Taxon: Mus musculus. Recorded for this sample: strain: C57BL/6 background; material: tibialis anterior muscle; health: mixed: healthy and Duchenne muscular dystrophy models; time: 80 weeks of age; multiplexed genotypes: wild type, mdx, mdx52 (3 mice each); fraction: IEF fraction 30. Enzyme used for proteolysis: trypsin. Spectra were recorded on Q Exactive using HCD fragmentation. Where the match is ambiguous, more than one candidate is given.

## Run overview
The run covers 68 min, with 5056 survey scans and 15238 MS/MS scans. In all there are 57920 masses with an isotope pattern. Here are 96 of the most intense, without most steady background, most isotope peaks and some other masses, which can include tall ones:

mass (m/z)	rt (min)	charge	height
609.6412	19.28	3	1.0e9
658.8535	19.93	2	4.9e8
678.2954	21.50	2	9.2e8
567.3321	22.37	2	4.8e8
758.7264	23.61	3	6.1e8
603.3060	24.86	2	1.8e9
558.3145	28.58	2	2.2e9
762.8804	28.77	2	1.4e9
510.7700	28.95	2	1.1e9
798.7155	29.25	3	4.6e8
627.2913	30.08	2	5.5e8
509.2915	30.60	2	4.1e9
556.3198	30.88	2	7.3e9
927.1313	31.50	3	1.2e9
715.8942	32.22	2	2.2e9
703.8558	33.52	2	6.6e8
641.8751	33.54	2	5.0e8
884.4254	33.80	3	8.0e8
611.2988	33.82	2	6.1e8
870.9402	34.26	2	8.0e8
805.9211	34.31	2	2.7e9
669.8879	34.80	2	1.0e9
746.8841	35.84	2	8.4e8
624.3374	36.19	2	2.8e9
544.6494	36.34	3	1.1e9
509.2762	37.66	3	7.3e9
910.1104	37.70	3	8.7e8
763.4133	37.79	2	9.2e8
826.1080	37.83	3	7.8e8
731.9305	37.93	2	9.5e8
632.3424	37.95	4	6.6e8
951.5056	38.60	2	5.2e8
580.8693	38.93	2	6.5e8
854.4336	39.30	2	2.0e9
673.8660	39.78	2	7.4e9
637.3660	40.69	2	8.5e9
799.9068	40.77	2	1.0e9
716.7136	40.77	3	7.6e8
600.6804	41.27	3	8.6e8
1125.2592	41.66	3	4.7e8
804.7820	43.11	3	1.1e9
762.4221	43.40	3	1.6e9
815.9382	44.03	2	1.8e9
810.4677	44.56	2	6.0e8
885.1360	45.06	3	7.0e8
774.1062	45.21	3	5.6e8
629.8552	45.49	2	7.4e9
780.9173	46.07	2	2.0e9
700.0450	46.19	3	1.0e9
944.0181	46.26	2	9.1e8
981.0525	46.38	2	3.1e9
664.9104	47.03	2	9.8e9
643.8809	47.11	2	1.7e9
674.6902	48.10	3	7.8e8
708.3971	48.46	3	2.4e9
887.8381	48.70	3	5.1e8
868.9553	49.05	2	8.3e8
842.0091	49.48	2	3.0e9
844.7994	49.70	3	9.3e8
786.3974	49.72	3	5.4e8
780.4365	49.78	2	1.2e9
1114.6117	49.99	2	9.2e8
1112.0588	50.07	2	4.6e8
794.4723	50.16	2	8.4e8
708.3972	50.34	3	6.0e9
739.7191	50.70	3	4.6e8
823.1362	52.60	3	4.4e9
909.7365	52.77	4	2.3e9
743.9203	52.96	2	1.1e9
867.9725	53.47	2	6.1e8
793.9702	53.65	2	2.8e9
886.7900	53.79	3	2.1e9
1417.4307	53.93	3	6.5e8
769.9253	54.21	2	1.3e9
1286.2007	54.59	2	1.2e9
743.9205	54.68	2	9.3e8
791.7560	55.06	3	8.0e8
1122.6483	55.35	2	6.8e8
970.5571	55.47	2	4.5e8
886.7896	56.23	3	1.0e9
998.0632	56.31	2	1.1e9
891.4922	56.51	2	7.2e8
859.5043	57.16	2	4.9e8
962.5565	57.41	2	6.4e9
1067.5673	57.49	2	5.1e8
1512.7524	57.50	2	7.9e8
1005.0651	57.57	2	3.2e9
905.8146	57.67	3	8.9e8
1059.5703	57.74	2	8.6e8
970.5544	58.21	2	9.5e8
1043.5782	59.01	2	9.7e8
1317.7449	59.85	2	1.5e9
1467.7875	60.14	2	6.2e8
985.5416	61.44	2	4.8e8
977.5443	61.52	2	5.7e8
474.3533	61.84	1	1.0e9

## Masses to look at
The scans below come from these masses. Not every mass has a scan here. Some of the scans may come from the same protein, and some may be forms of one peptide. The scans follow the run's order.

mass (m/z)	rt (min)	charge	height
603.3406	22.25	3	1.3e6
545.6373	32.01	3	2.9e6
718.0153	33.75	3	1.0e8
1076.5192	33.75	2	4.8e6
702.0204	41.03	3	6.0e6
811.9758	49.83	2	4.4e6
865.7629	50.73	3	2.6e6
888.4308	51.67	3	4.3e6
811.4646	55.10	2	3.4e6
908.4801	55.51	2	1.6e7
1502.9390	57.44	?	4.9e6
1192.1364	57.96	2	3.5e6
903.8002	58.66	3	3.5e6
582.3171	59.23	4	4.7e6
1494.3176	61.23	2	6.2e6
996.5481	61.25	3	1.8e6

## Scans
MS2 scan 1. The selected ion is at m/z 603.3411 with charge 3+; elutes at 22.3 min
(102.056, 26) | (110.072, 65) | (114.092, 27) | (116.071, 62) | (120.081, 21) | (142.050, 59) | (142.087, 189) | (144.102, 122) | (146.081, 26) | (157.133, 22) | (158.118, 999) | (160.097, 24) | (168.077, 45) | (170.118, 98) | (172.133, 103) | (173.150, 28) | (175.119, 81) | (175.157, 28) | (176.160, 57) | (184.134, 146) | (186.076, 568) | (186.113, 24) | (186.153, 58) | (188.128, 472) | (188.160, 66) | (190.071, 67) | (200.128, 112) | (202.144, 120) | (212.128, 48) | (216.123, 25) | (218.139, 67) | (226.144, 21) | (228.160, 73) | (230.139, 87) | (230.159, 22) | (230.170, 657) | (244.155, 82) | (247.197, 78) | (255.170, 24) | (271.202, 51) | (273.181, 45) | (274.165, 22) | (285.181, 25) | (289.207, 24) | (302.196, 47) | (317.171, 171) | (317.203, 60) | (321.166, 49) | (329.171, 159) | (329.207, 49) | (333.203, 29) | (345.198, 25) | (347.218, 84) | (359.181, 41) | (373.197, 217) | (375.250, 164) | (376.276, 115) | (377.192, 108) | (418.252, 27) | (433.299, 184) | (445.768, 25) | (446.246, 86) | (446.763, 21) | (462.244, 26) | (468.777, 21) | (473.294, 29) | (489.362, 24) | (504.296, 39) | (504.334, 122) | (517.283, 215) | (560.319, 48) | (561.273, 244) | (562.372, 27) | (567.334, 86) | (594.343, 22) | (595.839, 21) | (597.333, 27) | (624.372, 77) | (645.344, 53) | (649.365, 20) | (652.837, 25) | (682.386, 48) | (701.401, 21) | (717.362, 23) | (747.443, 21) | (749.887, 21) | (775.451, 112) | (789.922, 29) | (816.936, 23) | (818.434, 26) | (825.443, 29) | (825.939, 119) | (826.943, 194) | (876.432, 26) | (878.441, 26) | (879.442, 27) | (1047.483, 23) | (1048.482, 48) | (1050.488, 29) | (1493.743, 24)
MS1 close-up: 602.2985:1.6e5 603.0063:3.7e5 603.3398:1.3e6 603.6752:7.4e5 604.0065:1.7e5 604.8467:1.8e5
Ions assigned: 376.276 [y1 +K[TMT6plex]]; 433.299 [y2 +G]; 504.334 [y3 +A]; 775.451 [y6 +GDV]; 624.372 [y8 2+ +K[TMT6plex]N[Deamidated]]; 317.203 [b1 +[TMT6plex]-S]; 446.246 [b2 +E]; 561.273 [b3 +D]; 517.283 [b5 2+ +K[TMT6plex]N[Deamidated]]; 652.837 [b8 2+ +GDV]; 244.155 [y3-NH3 2+]; 701.401 [y5-NH3]; 289.207 [a1]; 418.252 [a2]; 597.333 [prec-H2O 3+]; 102.056 [imm. E]; 230.170 [tag ion]
Putative peptide: [TMT6plex]-SEDK[TMT6plex]N[Deamidated]GDVAGK[TMT6plex]
How sure: firm
Source protein: F-box only protein 40 (Fbxo40, P62932)

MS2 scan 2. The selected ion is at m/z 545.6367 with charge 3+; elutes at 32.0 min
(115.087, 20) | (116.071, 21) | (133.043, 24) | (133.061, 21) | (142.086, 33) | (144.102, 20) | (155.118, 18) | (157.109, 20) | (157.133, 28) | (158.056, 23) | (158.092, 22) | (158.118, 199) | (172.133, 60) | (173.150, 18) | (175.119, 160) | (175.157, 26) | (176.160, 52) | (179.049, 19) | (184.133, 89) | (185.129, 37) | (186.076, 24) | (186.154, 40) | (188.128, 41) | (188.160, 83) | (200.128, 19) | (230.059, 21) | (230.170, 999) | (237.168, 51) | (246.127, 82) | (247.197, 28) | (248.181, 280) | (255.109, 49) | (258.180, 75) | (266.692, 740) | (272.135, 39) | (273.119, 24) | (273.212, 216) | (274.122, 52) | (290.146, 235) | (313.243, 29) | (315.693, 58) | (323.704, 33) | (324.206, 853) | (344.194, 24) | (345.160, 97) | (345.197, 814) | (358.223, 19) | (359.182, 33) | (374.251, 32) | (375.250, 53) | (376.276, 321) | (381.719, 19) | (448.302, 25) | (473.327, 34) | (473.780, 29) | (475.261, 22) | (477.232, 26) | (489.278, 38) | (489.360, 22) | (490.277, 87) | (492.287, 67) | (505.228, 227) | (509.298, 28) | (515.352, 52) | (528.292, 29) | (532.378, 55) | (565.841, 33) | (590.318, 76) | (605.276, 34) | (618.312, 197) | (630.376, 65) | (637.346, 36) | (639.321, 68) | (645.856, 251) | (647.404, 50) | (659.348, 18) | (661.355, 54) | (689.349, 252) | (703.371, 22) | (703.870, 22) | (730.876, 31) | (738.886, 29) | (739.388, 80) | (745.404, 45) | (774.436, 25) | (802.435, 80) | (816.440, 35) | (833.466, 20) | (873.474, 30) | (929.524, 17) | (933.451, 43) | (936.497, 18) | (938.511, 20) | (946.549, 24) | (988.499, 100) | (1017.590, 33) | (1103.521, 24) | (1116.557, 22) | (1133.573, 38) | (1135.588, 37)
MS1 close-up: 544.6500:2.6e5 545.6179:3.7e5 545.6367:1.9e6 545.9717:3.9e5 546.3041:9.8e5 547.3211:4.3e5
Ions assigned: 376.276 [y1 +K[TMT6plex]]; 532.378 [y2 +R]; 266.692 [y2 2+]; 647.404 [y3 +D]; 324.206 [y3 2+]; 381.719 [y4 2+ +D]; 833.466 [y5 +A]; 946.549 [y6 +L]; 473.780 [y6 2+]; 1017.590 [y7 +A]; 509.298 [y7 2+]; 565.841 [y8 2+ +L]; 645.856 [y9 2+ +C[Carbamidomethyl]]; 345.197 [b1 +[TMT6plex]-N[Deamidated]]; 505.228 [b2 +C[Carbamidomethyl]]; 618.312 [b3 +L]; 689.349 [b4 +A]; 802.435 [b5 +L]; 873.474 [b6 +A]; 988.499 [b7 +D]; 1103.521 [b8 +D]; 515.352 [y2-NH3]; 258.180 [y2-NH3 2+]; 630.376 [y3-NH3]; 315.693 [y3-NH3 2+]; 745.404 [y4-NH3]; 816.440 [y5-NH3]; 929.524 [y6-NH3]; 637.346 [y9-NH3 2+]; 477.232 [a2]; 590.318 [a3]; 661.355 [a4]; 774.436 [a5]; 157.133 [int LA-CO]; 185.129 [int LA]; 246.127 [int C[Carbamidomethyl]L-CO]; 272.135 [int DR]; 274.122 [int C[Carbamidomethyl]L]; 345.160 [int C[Carbamidomethyl]LA]; 133.043 [imm. C(cam)]; 230.170 [tag ion]
Putative peptide: [TMT6plex]-N[Deamidated]C[Carbamidomethyl]LALADDRK[TMT6plex]
How sure: firm
Source protein: Core histone macro-H2A.1 (Macroh2a1, Q9QZQ8)

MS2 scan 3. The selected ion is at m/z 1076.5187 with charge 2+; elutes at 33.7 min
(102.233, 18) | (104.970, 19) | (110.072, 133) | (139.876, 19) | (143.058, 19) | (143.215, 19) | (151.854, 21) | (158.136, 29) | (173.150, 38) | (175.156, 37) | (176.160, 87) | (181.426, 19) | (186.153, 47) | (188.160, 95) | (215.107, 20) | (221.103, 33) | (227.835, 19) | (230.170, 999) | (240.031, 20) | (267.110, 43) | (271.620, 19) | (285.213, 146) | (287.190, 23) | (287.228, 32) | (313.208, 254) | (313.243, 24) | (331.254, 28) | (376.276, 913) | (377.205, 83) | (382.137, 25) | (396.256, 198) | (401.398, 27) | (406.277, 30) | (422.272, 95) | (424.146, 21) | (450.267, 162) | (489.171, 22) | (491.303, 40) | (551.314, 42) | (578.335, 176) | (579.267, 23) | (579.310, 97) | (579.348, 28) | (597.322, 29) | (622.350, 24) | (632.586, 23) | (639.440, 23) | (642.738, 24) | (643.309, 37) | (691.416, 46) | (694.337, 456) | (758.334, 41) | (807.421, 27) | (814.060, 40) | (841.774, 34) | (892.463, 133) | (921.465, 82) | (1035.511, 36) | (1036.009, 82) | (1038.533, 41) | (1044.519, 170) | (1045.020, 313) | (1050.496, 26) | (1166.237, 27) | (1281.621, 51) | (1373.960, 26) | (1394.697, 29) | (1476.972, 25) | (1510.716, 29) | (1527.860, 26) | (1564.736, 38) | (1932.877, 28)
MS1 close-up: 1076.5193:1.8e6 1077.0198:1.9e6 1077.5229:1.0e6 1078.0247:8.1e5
Ions assigned: 376.276 [y1 +K[TMT6plex]]; 491.303 [y2 +D]; 578.335 [y3 +S]; 691.416 [y4 +I]; 1038.533 [y6 +EW[Dioxidation]]; 1281.621 [y8 +NE]; 1394.697 [y9 +I]; 377.205 [b1 +[TMT6plex]-M[Oxidation]]; 643.309 [b3 +HE]; 758.334 [b4 +D]; 892.463 [y5-NH3]; 450.267 [b2-CH4SO]; 579.310 [b3-CH4SO]; 694.337 [b4-CH4SO]; 807.421 [b5-CH4SO]; 921.465 [b6-CH4SO]; 1044.519 [prec-CH4SO 2+]; 382.137 [int HED]; 110.072 [imm. H]; 230.170 [tag ion]; 1045.020 [prec-CH4SO 2+ iso1]
Putative peptide: [TMT6plex]-M[Oxidation]HEDINEEW[Dioxidation]ISDK[TMT6plex]
How sure: good
Source protein: NADH-ubiquinone oxidoreductase 75 kDa subunit, mitochondrial (Ndufs1, Q91VD9)

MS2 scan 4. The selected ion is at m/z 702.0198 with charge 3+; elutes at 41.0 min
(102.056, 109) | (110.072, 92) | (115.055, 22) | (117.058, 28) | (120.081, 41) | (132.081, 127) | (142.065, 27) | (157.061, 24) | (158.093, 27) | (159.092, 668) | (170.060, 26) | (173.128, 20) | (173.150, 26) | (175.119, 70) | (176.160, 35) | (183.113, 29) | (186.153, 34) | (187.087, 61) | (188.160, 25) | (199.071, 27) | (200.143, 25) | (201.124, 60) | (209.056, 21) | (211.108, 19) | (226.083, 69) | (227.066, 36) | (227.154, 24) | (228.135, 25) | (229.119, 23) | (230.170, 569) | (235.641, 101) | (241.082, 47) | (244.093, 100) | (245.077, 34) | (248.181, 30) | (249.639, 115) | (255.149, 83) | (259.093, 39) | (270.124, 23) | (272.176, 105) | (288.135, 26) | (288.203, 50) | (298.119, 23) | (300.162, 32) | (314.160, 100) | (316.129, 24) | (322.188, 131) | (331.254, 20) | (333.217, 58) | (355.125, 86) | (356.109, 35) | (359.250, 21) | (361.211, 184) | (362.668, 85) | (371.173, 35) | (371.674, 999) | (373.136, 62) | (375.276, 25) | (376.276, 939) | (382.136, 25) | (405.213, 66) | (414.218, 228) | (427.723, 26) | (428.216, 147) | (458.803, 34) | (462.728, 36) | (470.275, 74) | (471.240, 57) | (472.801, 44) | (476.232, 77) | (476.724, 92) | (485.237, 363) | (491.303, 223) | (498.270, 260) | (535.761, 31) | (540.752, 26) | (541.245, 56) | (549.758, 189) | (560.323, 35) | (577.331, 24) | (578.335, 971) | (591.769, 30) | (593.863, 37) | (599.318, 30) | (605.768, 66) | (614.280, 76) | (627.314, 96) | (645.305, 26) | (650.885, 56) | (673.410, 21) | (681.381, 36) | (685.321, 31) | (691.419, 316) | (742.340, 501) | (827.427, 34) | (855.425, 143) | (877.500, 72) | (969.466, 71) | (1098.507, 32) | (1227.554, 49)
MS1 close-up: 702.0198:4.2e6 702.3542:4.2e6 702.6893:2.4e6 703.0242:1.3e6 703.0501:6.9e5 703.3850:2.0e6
Against scan 3, this peptide measures about 47.99 Da lighter. Shared peaks include scan 3's y1, y2, y3 and y4.
Ions assigned: 376.276 [y1 +K[TMT6plex]]; 491.303 [y2 +D]; 578.335 [y3 +S]; 691.419 [y4 +I]; 877.500 [y5 +W]; 361.211 [b1 +[TMT6plex]-M]; 498.270 [b2 +H]; 249.639 [b2 2+]; 627.314 [b3 +E]; 314.160 [b3 2+]; 742.340 [b4 +D]; 371.674 [b4 2+]; 855.425 [b5 +I]; 428.216 [b5 2+]; 969.466 [b6 +N]; 485.237 [b6 2+]; 1098.507 [b7 +E]; 549.758 [b7 2+]; 1227.554 [b8 +E]; 614.280 [b8 2+]; 359.250 [y1-NH3]; 560.323 [y3-H2O]; 673.410 [y4-H2O]; 362.668 [b4-H2O 2+]; 476.232 [b6-H2O 2+]; 476.724 [b6-NH3 2+]; 540.752 [b7-H2O 2+]; 541.245 [b7-NH3 2+]; 605.768 [b8-NH3 2+]; 333.217 [a1]; 470.275 [a2]; 599.318 [a3]; 827.427 [a5]; 173.128 [int IS-CO]; 183.113 [int IS-H2O]; 201.124 [int IS]; 226.083 [int NE-H2O]; 227.066 [int ED-H2O]; 228.135 [int IN]; 229.119 [int DI]; 241.082 [int EE-H2O]; 244.093 [int NE]; 245.077 [int ED]; 259.093 [int EE]; 288.135 [int EW-CO]; 298.119 [int EW-H2O]; 316.129 [int EW]; 355.125 [int NEE-H2O]; 373.136 [int NEE]; 382.136 [int HED]; 102.056 [imm. E]; 110.072 [imm. H]; 159.092 [imm. W]; 230.170 [tag ion]
Putative peptide: [TMT6plex]-MHEDINEEWISDK[TMT6plex]
How sure: firm
Source protein: NADH-ubiquinone oxidoreductase 75 kDa subunit, mitochondrial (Ndufs1, Q91VD9)

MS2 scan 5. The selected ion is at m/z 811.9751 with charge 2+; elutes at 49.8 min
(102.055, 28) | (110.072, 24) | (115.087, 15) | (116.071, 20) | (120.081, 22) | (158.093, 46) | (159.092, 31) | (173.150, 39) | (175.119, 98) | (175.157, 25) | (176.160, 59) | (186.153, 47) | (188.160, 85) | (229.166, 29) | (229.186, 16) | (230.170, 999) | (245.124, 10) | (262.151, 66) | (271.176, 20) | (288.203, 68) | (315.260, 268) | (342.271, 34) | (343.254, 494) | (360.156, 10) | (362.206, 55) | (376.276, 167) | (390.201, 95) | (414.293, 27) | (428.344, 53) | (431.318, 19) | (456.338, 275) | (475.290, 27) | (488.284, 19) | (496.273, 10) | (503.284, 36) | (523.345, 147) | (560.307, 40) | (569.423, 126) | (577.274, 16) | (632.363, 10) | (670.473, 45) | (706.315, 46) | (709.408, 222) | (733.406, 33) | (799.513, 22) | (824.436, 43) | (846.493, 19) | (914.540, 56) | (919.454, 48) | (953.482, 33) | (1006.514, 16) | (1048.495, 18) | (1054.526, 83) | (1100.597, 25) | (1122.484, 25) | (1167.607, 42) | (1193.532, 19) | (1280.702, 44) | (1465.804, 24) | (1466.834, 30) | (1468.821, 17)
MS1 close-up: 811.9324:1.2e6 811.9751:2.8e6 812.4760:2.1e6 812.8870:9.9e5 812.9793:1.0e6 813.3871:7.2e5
Ions assigned: 376.276 [y1 +K[TMT6plex]]; 523.345 [y2 +F]; 709.408 [y4 +GE]; 824.436 [y5 +D]; 953.482 [y6 +E]; 1054.526 [y7 +T]; 1167.607 [y8 +I]; 1280.702 [y9 +I]; 343.254 [b1 +[TMT6plex]-I]; 456.338 [b2 +I]; 569.423 [b3 +I]; 670.473 [b4 +T]; 799.513 [b5 +E]; 914.540 [b6 +D]; 1100.597 [b8 +GE]; 315.260 [a1]; 428.344 [a2]; 102.055 [imm. E]; 120.081 [imm. F]; 230.170 [tag ion]
Putative peptide: [TMT6plex]-IIITEDGEFK[TMT6plex]
How sure: firm
Source protein: DNA-directed RNA polymerase II subunit RPB1 (Polr2a, P08775)

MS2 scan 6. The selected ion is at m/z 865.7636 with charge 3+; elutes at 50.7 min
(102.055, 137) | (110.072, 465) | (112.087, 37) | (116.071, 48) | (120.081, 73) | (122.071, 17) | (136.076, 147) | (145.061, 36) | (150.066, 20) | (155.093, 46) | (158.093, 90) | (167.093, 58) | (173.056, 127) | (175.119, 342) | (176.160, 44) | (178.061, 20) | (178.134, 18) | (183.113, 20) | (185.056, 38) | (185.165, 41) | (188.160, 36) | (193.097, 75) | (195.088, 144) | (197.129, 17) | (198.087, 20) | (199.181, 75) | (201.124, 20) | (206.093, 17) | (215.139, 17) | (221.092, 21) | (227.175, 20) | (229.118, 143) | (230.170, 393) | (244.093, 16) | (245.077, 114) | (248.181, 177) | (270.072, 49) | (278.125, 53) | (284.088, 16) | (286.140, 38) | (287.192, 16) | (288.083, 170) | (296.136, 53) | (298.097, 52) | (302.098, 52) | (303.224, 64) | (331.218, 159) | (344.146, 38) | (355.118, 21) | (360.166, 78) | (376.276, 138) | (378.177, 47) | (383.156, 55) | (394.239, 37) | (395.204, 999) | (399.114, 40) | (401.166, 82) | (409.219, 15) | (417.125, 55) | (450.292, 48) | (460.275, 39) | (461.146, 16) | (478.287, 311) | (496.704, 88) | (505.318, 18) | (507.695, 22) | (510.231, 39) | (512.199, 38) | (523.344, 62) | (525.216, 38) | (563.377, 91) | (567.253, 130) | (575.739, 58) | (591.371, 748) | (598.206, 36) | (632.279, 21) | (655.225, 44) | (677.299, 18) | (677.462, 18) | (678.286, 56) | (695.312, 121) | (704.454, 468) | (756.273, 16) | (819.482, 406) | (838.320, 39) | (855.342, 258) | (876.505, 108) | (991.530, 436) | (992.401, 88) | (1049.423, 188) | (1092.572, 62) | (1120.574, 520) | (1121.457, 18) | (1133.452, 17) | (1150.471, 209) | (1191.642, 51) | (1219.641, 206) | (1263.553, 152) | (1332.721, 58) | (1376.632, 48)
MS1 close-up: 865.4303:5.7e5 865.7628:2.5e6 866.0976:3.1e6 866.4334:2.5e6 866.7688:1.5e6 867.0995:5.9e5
Ions assigned: 175.119 [y1 +R]; 395.204 [y3 +GY]; 510.231 [y4 +D]; 567.253 [y5 +G]; 695.312 [y6 +Q]; 855.342 [y7 +C[Carbamidomethyl]]; 992.401 [y8 +H]; 496.704 [y8 2+]; 1049.423 [y9 +G]; 525.216 [y9 2+]; 1150.471 [y10 +T]; 575.739 [y10 2+]; 1263.553 [y11 +I]; 632.279 [y11 2+]; 1376.632 [y12 +I]; 331.218 [b1 +[TMT6plex]-T]; 478.287 [b2 +F]; 591.371 [b3 +L]; 704.454 [b4 +L]; 819.482 [b5 +D]; 876.505 [b6 +G]; 991.530 [b7 +D]; 1120.574 [b8 +E]; 1219.641 [b9 +V]; 1332.721 [b10 +I]; 158.093 [y1-NH3]; 378.177 [y3-NH3]; 677.299 [y6-H2O]; 678.286 [y6-NH3]; 838.320 [y7-NH3]; 1133.452 [y10-NH3]; 460.275 [b2-H2O]; 303.224 [a1]; 450.292 [a2]; 563.377 [a3]; 1092.572 [a8]; 1191.642 [a9]; 145.061 [int DG-CO]; 167.093 [int GH-CO]; 173.056 [int DG]; 193.097 [int GY-CO]; 195.088 [int GH]; 197.129 [int IT-H2O]; 199.181 [int LL-CO]; 201.124 [int LD-CO]; 215.139 [int IT]; 221.092 [int GY]; 227.175 [int LL]; 229.118 [int LD]; 245.077 [int DE]; 278.125 [int TGH-H2O]; 284.088 [int GDE-H2O]; 286.140 [int LDG]; 288.083 [int DGD]; 296.136 [int TGH]; 298.097 [int HC[Carbamidomethyl]]; 302.098 [int GDE]; 344.146 [int DEV]; 355.118 [int GHC[Carbamidomethyl]]; 401.166 [int LDGD]; 409.219 [int ITGH]; 417.125 [int DGDE]; 461.146 [int C[Carbamidomethyl]QGD]; 102.055 [imm. E]; 110.072 [imm. H]; 112.087 [imm. R-NH3]; 120.081 [imm. F]; 136.076 [imm. Y]; 230.170 [tag ion]
Putative peptide: [TMT6plex]-TFLLDGDEVIITGHC[Carbamidomethyl]QGDGYR
How sure: firm
Source protein: Fumarylacetoacetase (Fah, P35505)

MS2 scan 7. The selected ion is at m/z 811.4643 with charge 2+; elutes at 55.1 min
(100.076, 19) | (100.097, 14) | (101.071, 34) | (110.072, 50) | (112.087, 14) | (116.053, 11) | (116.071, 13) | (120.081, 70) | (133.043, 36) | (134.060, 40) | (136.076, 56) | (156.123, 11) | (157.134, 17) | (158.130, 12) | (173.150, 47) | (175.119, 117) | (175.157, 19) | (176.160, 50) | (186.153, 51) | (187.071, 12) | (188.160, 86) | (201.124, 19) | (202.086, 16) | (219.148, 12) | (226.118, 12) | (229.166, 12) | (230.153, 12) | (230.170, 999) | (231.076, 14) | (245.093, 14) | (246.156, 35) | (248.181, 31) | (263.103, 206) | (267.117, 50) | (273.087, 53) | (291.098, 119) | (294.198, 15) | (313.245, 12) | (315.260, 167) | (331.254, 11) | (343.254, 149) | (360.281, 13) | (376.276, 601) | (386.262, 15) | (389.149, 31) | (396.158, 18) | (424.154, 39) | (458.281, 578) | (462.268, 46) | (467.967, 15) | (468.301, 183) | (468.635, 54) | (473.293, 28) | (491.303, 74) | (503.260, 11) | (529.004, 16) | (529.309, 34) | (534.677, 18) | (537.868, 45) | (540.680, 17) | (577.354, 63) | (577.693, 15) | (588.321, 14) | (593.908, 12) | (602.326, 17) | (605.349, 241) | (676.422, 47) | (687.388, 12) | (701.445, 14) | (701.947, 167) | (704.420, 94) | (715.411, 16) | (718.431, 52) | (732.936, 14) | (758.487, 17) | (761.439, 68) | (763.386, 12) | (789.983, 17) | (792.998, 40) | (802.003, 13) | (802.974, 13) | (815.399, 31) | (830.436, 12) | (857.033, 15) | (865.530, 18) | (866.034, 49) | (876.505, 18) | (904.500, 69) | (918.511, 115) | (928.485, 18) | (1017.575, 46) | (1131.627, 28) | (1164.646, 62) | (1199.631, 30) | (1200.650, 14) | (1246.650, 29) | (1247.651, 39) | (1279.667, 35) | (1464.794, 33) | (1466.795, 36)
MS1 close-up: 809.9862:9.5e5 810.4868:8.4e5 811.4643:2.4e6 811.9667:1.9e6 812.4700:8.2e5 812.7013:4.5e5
Ions assigned: 376.276 [y1 +K[TMT6plex]]; 491.303 [y2 +D]; 718.431 [y4 +LN]; 918.511 [y6 +GE[Methyl]]; 1164.646 [y8 +FV]; 1279.667 [y9 +D]; 343.254 [b1 +[TMT6plex]-I]; 458.281 [b2 +D]; 605.349 [b3 +F]; 704.420 [b4 +V]; 761.439 [b5 +G]; 904.500 [b6 +E[Methyl]]; 1017.575 [b7 +L]; 1131.627 [b8 +N]; 1246.650 [b9 +D]; 473.293 [y2-H2O]; 588.321 [y3-NH3]; 315.260 [a1]; 577.354 [a3]; 676.422 [a4]; 876.505 [a6]; 263.103 [int DF]; 120.081 [imm. F]; 230.170 [tag ion]; 1247.651 [b9 iso1]
Putative peptide: [TMT6plex]-IDFVGE[Methyl]LNDK[TMT6plex]
How sure: good
Source protein: Puromycin-sensitive aminopeptidase (Npepps, Q11011)

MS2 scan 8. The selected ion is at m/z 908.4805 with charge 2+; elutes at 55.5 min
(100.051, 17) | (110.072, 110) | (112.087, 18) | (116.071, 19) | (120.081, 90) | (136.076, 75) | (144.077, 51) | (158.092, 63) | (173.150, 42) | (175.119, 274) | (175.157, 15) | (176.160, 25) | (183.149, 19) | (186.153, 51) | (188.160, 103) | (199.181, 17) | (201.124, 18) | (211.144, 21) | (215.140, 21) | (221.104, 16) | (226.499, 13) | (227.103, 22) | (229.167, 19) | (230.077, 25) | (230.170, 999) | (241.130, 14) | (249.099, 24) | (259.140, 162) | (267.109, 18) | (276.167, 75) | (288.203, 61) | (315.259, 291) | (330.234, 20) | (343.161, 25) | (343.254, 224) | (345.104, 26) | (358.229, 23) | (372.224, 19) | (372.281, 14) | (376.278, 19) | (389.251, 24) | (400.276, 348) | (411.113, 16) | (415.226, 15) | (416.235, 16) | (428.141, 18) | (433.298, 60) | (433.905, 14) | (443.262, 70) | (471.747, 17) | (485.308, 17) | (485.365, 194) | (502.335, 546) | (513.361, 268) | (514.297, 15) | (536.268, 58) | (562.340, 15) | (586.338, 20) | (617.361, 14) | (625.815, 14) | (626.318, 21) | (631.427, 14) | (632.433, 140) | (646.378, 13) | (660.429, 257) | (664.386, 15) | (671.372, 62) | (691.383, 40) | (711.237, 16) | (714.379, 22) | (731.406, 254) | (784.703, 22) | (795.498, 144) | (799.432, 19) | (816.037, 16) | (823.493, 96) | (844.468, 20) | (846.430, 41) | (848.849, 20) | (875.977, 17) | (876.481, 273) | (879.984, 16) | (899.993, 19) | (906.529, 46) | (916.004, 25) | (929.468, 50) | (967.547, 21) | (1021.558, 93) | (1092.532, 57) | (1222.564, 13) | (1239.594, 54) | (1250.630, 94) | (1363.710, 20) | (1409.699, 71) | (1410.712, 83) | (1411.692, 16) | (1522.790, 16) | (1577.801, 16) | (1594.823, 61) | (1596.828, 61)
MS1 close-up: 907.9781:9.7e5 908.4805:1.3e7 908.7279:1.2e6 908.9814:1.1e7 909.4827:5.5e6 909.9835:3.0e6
Ions assigned: 175.119 [y1 +R]; 276.167 [y2 +T]; 389.251 [y3 +I]; 502.335 [y4 +L]; 617.361 [y5 +D]; 731.406 [y6 +N]; 846.430 [y7 +D]; 343.254 [b1 +[TMT6plex]-I]; 400.276 [b2 +G]; 513.361 [b3 +L]; 660.429 [b4 +F]; 823.493 [b5 +Y]; 158.092 [y1-NH3]; 259.140 [y2-NH3]; 372.224 [y3-NH3]; 485.308 [y4-NH3]; 714.379 [y6-NH3]; 929.468 [y8-CH4SO]; 1092.532 [y9-CH4SO]; 1239.594 [y10-CH4SO]; 906.529 [b6-CH4SO]; 1021.558 [b7-CH4SO]; 1250.630 [b9-CH4SO]; 1363.710 [b10-CH4SO]; 1409.699 [b10-H2O]; 1522.790 [b11-H2O]; 315.259 [a1]; 372.281 [a2]; 485.365 [a3]; 632.433 [a4]; 795.498 [a5]; 876.481 [prec-CH4SO 2+]; 215.140 [int IT]; 230.077 [int DN]; 343.161 [int NDL]; 345.104 [int DND]; 112.087 [imm. R-NH3]; 120.081 [imm. F]; 136.076 [imm. Y]; 230.170 [tag ion]; 1410.712 [b10-H2O iso1]
Putative peptide: [TMT6plex]-IGLFYM[Oxidation]DNDLITR
How sure: firm
Source protein: 26S proteasome non-ATPase regulatory subunit 6 (Psmd6, Q99JI4)

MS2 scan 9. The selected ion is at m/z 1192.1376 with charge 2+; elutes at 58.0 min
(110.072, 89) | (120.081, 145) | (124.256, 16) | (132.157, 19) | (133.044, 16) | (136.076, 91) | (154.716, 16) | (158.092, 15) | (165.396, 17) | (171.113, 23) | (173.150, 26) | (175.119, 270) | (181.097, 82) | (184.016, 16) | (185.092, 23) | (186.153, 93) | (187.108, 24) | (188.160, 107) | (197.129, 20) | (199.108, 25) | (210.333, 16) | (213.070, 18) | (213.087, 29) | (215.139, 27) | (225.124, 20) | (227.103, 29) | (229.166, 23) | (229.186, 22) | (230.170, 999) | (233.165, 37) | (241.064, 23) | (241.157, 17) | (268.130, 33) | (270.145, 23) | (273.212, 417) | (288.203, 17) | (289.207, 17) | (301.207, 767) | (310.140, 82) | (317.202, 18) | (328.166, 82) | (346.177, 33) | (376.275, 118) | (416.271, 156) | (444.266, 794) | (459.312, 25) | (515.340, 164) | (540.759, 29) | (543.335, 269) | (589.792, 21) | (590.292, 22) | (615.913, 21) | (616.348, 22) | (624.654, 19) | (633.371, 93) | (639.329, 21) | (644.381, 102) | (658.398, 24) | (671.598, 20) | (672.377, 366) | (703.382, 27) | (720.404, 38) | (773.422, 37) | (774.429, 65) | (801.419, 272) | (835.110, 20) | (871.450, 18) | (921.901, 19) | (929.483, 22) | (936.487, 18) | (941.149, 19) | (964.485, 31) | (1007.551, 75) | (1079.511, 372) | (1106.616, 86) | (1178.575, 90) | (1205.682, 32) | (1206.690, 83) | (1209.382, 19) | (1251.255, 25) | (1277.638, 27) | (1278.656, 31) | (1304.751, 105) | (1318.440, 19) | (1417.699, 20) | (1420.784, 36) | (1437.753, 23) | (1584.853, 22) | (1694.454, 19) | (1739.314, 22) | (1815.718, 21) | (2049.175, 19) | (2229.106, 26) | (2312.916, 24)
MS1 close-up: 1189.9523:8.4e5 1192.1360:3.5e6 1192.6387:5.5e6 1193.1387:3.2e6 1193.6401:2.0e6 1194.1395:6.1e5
Ions assigned: 175.119 [y1 +R]; 288.203 [y2 +I]; 633.371 [y5 +PTF]; 720.404 [y6 +S]; 1007.551 [y9 +STV]; 1106.616 [y10 +V]; 1205.682 [y11 +V]; 1304.751 [y12 +V]; 301.207 [b1 +[TMT6plex]-A]; 444.266 [b2 +E[Methyl]]; 543.335 [b3 +V]; 672.377 [b4 +E]; 801.419 [b5 +E]; 964.485 [b6 +Y]; 1079.511 [b7 +D]; 1178.575 [b8 +V]; 1277.638 [b9 +V]; 158.092 [y1-NH3]; 616.348 [y5-NH3]; 703.382 [y6-NH3]; 273.212 [a1]; 416.271 [a2]; 515.340 [a3]; 644.381 [a4]; 773.422 [a5]; 936.487 [a6]; 171.113 [int PT-CO]; 181.097 [int PT-H2O]; 185.092 [int SP]; 187.108 [int VS]; 199.108 [int PT]; 328.166 [int PTF-H2O]; 346.177 [int PTF]; 120.081 [imm. F]; 136.076 [imm. Y]; 230.170 [tag ion]
Putative peptide: [TMT6plex]-AE[Methyl]VEEYDVVVSTVSPTFIR
How sure: good
Source protein: Dehydrogenase/reductase SDR family member 7C (Dhrs7c, Q8CHS7)

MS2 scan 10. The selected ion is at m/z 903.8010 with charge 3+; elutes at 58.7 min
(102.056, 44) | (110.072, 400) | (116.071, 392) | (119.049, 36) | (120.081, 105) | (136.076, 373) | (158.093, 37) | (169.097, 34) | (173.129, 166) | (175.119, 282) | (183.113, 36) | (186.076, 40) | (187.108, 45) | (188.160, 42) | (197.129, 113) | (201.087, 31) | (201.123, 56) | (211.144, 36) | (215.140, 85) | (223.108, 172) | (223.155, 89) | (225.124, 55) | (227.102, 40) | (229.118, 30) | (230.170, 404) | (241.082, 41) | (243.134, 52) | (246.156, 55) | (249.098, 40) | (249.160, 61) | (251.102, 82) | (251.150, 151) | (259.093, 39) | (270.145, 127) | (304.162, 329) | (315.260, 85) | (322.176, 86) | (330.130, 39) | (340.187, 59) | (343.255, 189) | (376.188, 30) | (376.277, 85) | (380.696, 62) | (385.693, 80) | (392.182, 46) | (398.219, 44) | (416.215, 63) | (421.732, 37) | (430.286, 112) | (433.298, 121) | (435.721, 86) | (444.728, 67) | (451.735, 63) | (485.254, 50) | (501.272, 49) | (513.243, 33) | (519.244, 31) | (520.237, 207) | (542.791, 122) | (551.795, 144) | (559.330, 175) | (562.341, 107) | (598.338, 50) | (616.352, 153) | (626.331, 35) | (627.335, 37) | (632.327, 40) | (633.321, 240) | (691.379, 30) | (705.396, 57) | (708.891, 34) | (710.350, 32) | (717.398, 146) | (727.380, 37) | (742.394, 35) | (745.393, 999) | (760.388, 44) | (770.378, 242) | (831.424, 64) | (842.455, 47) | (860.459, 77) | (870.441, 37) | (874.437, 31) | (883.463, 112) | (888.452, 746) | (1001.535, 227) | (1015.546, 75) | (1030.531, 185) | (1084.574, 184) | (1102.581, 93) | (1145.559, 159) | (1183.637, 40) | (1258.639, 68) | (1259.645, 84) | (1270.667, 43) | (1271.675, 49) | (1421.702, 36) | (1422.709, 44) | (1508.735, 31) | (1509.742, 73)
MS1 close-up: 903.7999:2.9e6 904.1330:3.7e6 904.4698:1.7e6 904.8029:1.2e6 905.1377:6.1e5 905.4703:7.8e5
Ions assigned: 175.119 [y1 +R]; 304.162 [y2 +E]; 520.237 [y4 +SE]; 633.321 [y5 +L]; 770.378 [y6 +H]; 385.693 [y6 2+]; 883.463 [y7 +L]; 1030.531 [y8 +F]; 1145.559 [y9 +D]; 1258.639 [y10 +I]; 1421.702 [y11 +Y]; 1508.735 [y12 +S]; 343.255 [b1 +[TMT6plex]-I]; 430.286 [b2 +S]; 559.330 [b3 +E]; 616.352 [b4 +G]; 745.393 [b5 +E]; 888.452 [b6 +E[Methyl]]; 1001.535 [b7 +L]; 1102.581 [b8 +T]; 158.093 [y1-NH3]; 598.338 [b4-H2O]; 727.380 [b5-H2O]; 870.441 [b6-H2O]; 1084.574 [b8-H2O]; 1183.637 [b9-H2O]; 1270.667 [b10-H2O]; 315.260 [a1]; 717.398 [a5]; 860.459 [a6]; 169.097 [int VS-H2O]; 173.129 [int TV-CO]; 183.113 [int TV-H2O]; 187.108 [int VS]; 197.129 [int LT-H2O]; 201.123 [int TV]; 215.140 [int LT]; 223.108 [int SY-CO]; 223.155 [int LH-CO]; 229.118 [int ID]; 241.082 [int EE-H2O]; 251.102 [int SY]; 251.150 [int LH]; 259.093 [int EE]; 330.130 [int GEE[Methyl]]; 376.188 [int IDF]; 392.182 [int YID]; 398.219 [int FLH]; 513.243 [int DFLH]; 102.056 [imm. E]; 110.072 [imm. H]; 120.081 [imm. F]; 136.076 [imm. Y]; 230.170 [tag ion]; 1259.645 [y10 iso1]; 1271.675 [b10-H2O iso1]; 1422.709 [y11 iso1]
Putative peptide: [TMT6plex]-ISEGEE[Methyl]LTVSYIDFLHLSEER
How sure: good
Source protein: Histone-lysine N-methyltransferase Smyd1 (Smyd1, P97443)

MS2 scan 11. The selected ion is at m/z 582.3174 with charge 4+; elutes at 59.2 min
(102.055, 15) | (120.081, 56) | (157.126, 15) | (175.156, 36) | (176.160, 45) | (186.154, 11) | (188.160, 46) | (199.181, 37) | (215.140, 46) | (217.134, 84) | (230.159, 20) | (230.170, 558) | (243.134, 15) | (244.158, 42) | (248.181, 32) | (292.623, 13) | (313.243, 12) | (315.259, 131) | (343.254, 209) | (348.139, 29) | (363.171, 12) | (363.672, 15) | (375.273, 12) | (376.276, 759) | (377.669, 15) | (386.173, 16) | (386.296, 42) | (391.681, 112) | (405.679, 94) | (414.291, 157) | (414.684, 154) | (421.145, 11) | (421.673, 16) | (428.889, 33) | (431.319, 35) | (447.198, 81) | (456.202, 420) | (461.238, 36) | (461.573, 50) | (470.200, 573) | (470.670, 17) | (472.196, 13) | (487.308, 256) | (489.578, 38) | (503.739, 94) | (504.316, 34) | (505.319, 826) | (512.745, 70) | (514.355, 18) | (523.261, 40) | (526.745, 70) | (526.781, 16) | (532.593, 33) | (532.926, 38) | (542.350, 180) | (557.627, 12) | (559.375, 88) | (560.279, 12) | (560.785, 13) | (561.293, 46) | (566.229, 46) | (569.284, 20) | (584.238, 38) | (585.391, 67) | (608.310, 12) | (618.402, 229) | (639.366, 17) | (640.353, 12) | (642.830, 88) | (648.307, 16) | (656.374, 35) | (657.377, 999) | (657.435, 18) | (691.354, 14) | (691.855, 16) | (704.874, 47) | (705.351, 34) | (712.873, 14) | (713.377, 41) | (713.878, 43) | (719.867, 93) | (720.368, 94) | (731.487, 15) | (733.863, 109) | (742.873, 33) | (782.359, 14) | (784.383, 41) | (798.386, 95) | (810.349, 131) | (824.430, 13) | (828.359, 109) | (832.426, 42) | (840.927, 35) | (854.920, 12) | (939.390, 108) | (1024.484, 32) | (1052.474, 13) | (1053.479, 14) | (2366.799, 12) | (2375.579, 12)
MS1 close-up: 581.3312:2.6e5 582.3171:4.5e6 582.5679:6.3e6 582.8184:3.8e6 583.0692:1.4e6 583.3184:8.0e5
Ions assigned: 376.276 [y1 +K[TMT6plex]]; 505.319 [y2 +E]; 618.402 [y3 +L]; 731.487 [y4 +L]; 526.781 [y7 2+ +PGE[Cation:Ca]]; 608.310 [y8 2+ +Y]; 713.377 [y10 2+ +PL]; 343.254 [b1 +[TMT6plex]-L]; 414.291 [b2 +A]; 542.350 [b3 +Q]; 657.377 [b4 +D]; 487.308 [y2-H2O]; 244.158 [y2-H2O 2+]; 639.366 [b4-H2O]; 640.353 [b4-NH3]; 315.259 [a1]; 386.296 [a2]; 514.355 [a3]; 215.140 [int LE-CO]; 243.134 [int LE]; 102.055 [imm. E]; 120.081 [imm. F]; 230.170 [tag ion]; 713.878 [y10 2+ iso1]
Putative peptide: [TMT6plex]-LAQDPFPLYPGELLEK[TMT6plex] + a calcium ion in place of two protons (+37.947 Da) (site open)
How sure: good
Source protein: Major vault protein (Mvp, Q9EQK5)

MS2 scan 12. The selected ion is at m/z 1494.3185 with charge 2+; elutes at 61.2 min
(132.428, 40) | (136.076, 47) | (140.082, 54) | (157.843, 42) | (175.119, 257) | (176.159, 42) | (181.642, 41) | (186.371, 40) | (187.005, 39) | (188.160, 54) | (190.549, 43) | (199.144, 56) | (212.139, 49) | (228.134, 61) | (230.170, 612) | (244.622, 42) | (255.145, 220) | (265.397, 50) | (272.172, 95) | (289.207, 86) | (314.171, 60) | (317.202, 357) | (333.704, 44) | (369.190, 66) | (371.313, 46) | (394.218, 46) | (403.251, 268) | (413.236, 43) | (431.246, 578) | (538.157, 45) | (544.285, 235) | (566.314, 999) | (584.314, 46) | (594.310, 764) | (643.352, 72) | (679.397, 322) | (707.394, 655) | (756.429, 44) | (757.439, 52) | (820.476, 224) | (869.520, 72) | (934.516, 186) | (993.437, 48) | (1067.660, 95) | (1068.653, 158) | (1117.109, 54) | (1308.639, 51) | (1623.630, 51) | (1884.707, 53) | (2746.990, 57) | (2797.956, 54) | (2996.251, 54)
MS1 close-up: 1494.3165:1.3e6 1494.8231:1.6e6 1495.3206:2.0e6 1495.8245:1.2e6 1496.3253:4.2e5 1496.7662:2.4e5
Ions assigned: 175.119 [y1 +R]; 272.172 [y2 +P]; 544.285 [y5 +GTN]; 643.352 [y6 +V]; 869.520 [y8 +LL]; 1067.660 [y10 +VV]; 317.202 [b1 +[TMT6plex]-S]; 431.246 [b2 +N]; 594.310 [b3 +Y]; 707.394 [b4 +L]; 820.476 [b5 +L]; 934.516 [b6 +N]; 255.145 [y2-NH3]; 369.190 [y3-NH3]; 413.236 [b2-H2O]; 289.207 [a1]; 403.251 [a2]; 566.314 [a3]; 679.397 [a4]; 199.144 [int VV]; 228.134 [int LN]; 314.171 [int DVV]; 136.076 [imm. Y]; 230.170 [tag ion]
Putative peptide: [TMT6plex]-SNYLLNTTIAGVEEADVVLLVGTNPR
How sure: firm
Source protein: NADH-ubiquinone oxidoreductase 75 kDa subunit, mitochondrial (Ndufs1, Q91VD9)

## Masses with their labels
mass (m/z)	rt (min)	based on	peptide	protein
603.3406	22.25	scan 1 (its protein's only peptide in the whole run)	[TMT6plex]-SEDK[TMT6plex]N[Deamidated]GDVAGK[TMT6plex]	Fbxo40 (rests on one peptide)
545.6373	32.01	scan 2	[TMT6plex]-N[Deamidated]C[Carbamidomethyl]LALADDRK[TMT6plex]	Macroh2a1
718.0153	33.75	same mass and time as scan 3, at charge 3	[TMT6plex]-M[Oxidation]HEDINEEW[Dioxidation]ISDK[TMT6plex]	Ndufs1
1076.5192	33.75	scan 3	[TMT6plex]-M[Oxidation]HEDINEEW[Dioxidation]ISDK[TMT6plex]	Ndufs1
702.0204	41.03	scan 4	[TMT6plex]-MHEDINEEWISDK[TMT6plex]	Ndufs1
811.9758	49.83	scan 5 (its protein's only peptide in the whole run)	[TMT6plex]-IIITEDGEFK[TMT6plex]	Polr2a (rests on one peptide)
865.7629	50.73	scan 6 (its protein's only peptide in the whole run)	[TMT6plex]-TFLLDGDEVIITGHC[Carbamidomethyl]QGDGYR	Fah (rests on one peptide)
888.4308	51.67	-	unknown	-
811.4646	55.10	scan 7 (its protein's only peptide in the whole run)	[TMT6plex]-IDFVGE[Methyl]LNDK[TMT6plex]	Npepps (rests on one peptide)
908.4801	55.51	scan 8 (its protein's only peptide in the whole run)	[TMT6plex]-IGLFYM[Oxidation]DNDLITR	Psmd6 (rests on one peptide)
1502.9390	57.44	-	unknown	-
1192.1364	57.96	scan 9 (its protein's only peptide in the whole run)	[TMT6plex]-AE[Methyl]VEEYDVVVSTVSPTFIR	Dhrs7c (rests on one peptide)
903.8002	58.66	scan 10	[TMT6plex]-ISEGEE[Methyl]LTVSYIDFLHLSEER	Smyd1
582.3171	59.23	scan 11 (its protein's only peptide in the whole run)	[TMT6plex]-LAQDPFPLYPGELLEK[TMT6plex] plus a calcium ion in place of two protons (+37.947 Da), site not determined	Mvp (rests on one peptide)
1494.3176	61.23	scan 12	[TMT6plex]-SNYLLNTTIAGVEEADVVLLVGTNPR	Ndufs1
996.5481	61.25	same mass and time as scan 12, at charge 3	[TMT6plex]-SNYLLNTTIAGVEEADVVLLVGTNPR	Ndufs1

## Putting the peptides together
- Scans 3, 4 and 12: 2 peptides of NADH-ubiquinone oxidoreductase 75 kDa subunit, mitochondrial (Ndufs1, Q91VD9). These scans cover residues 277-289 and 383-408 of its 727 residues.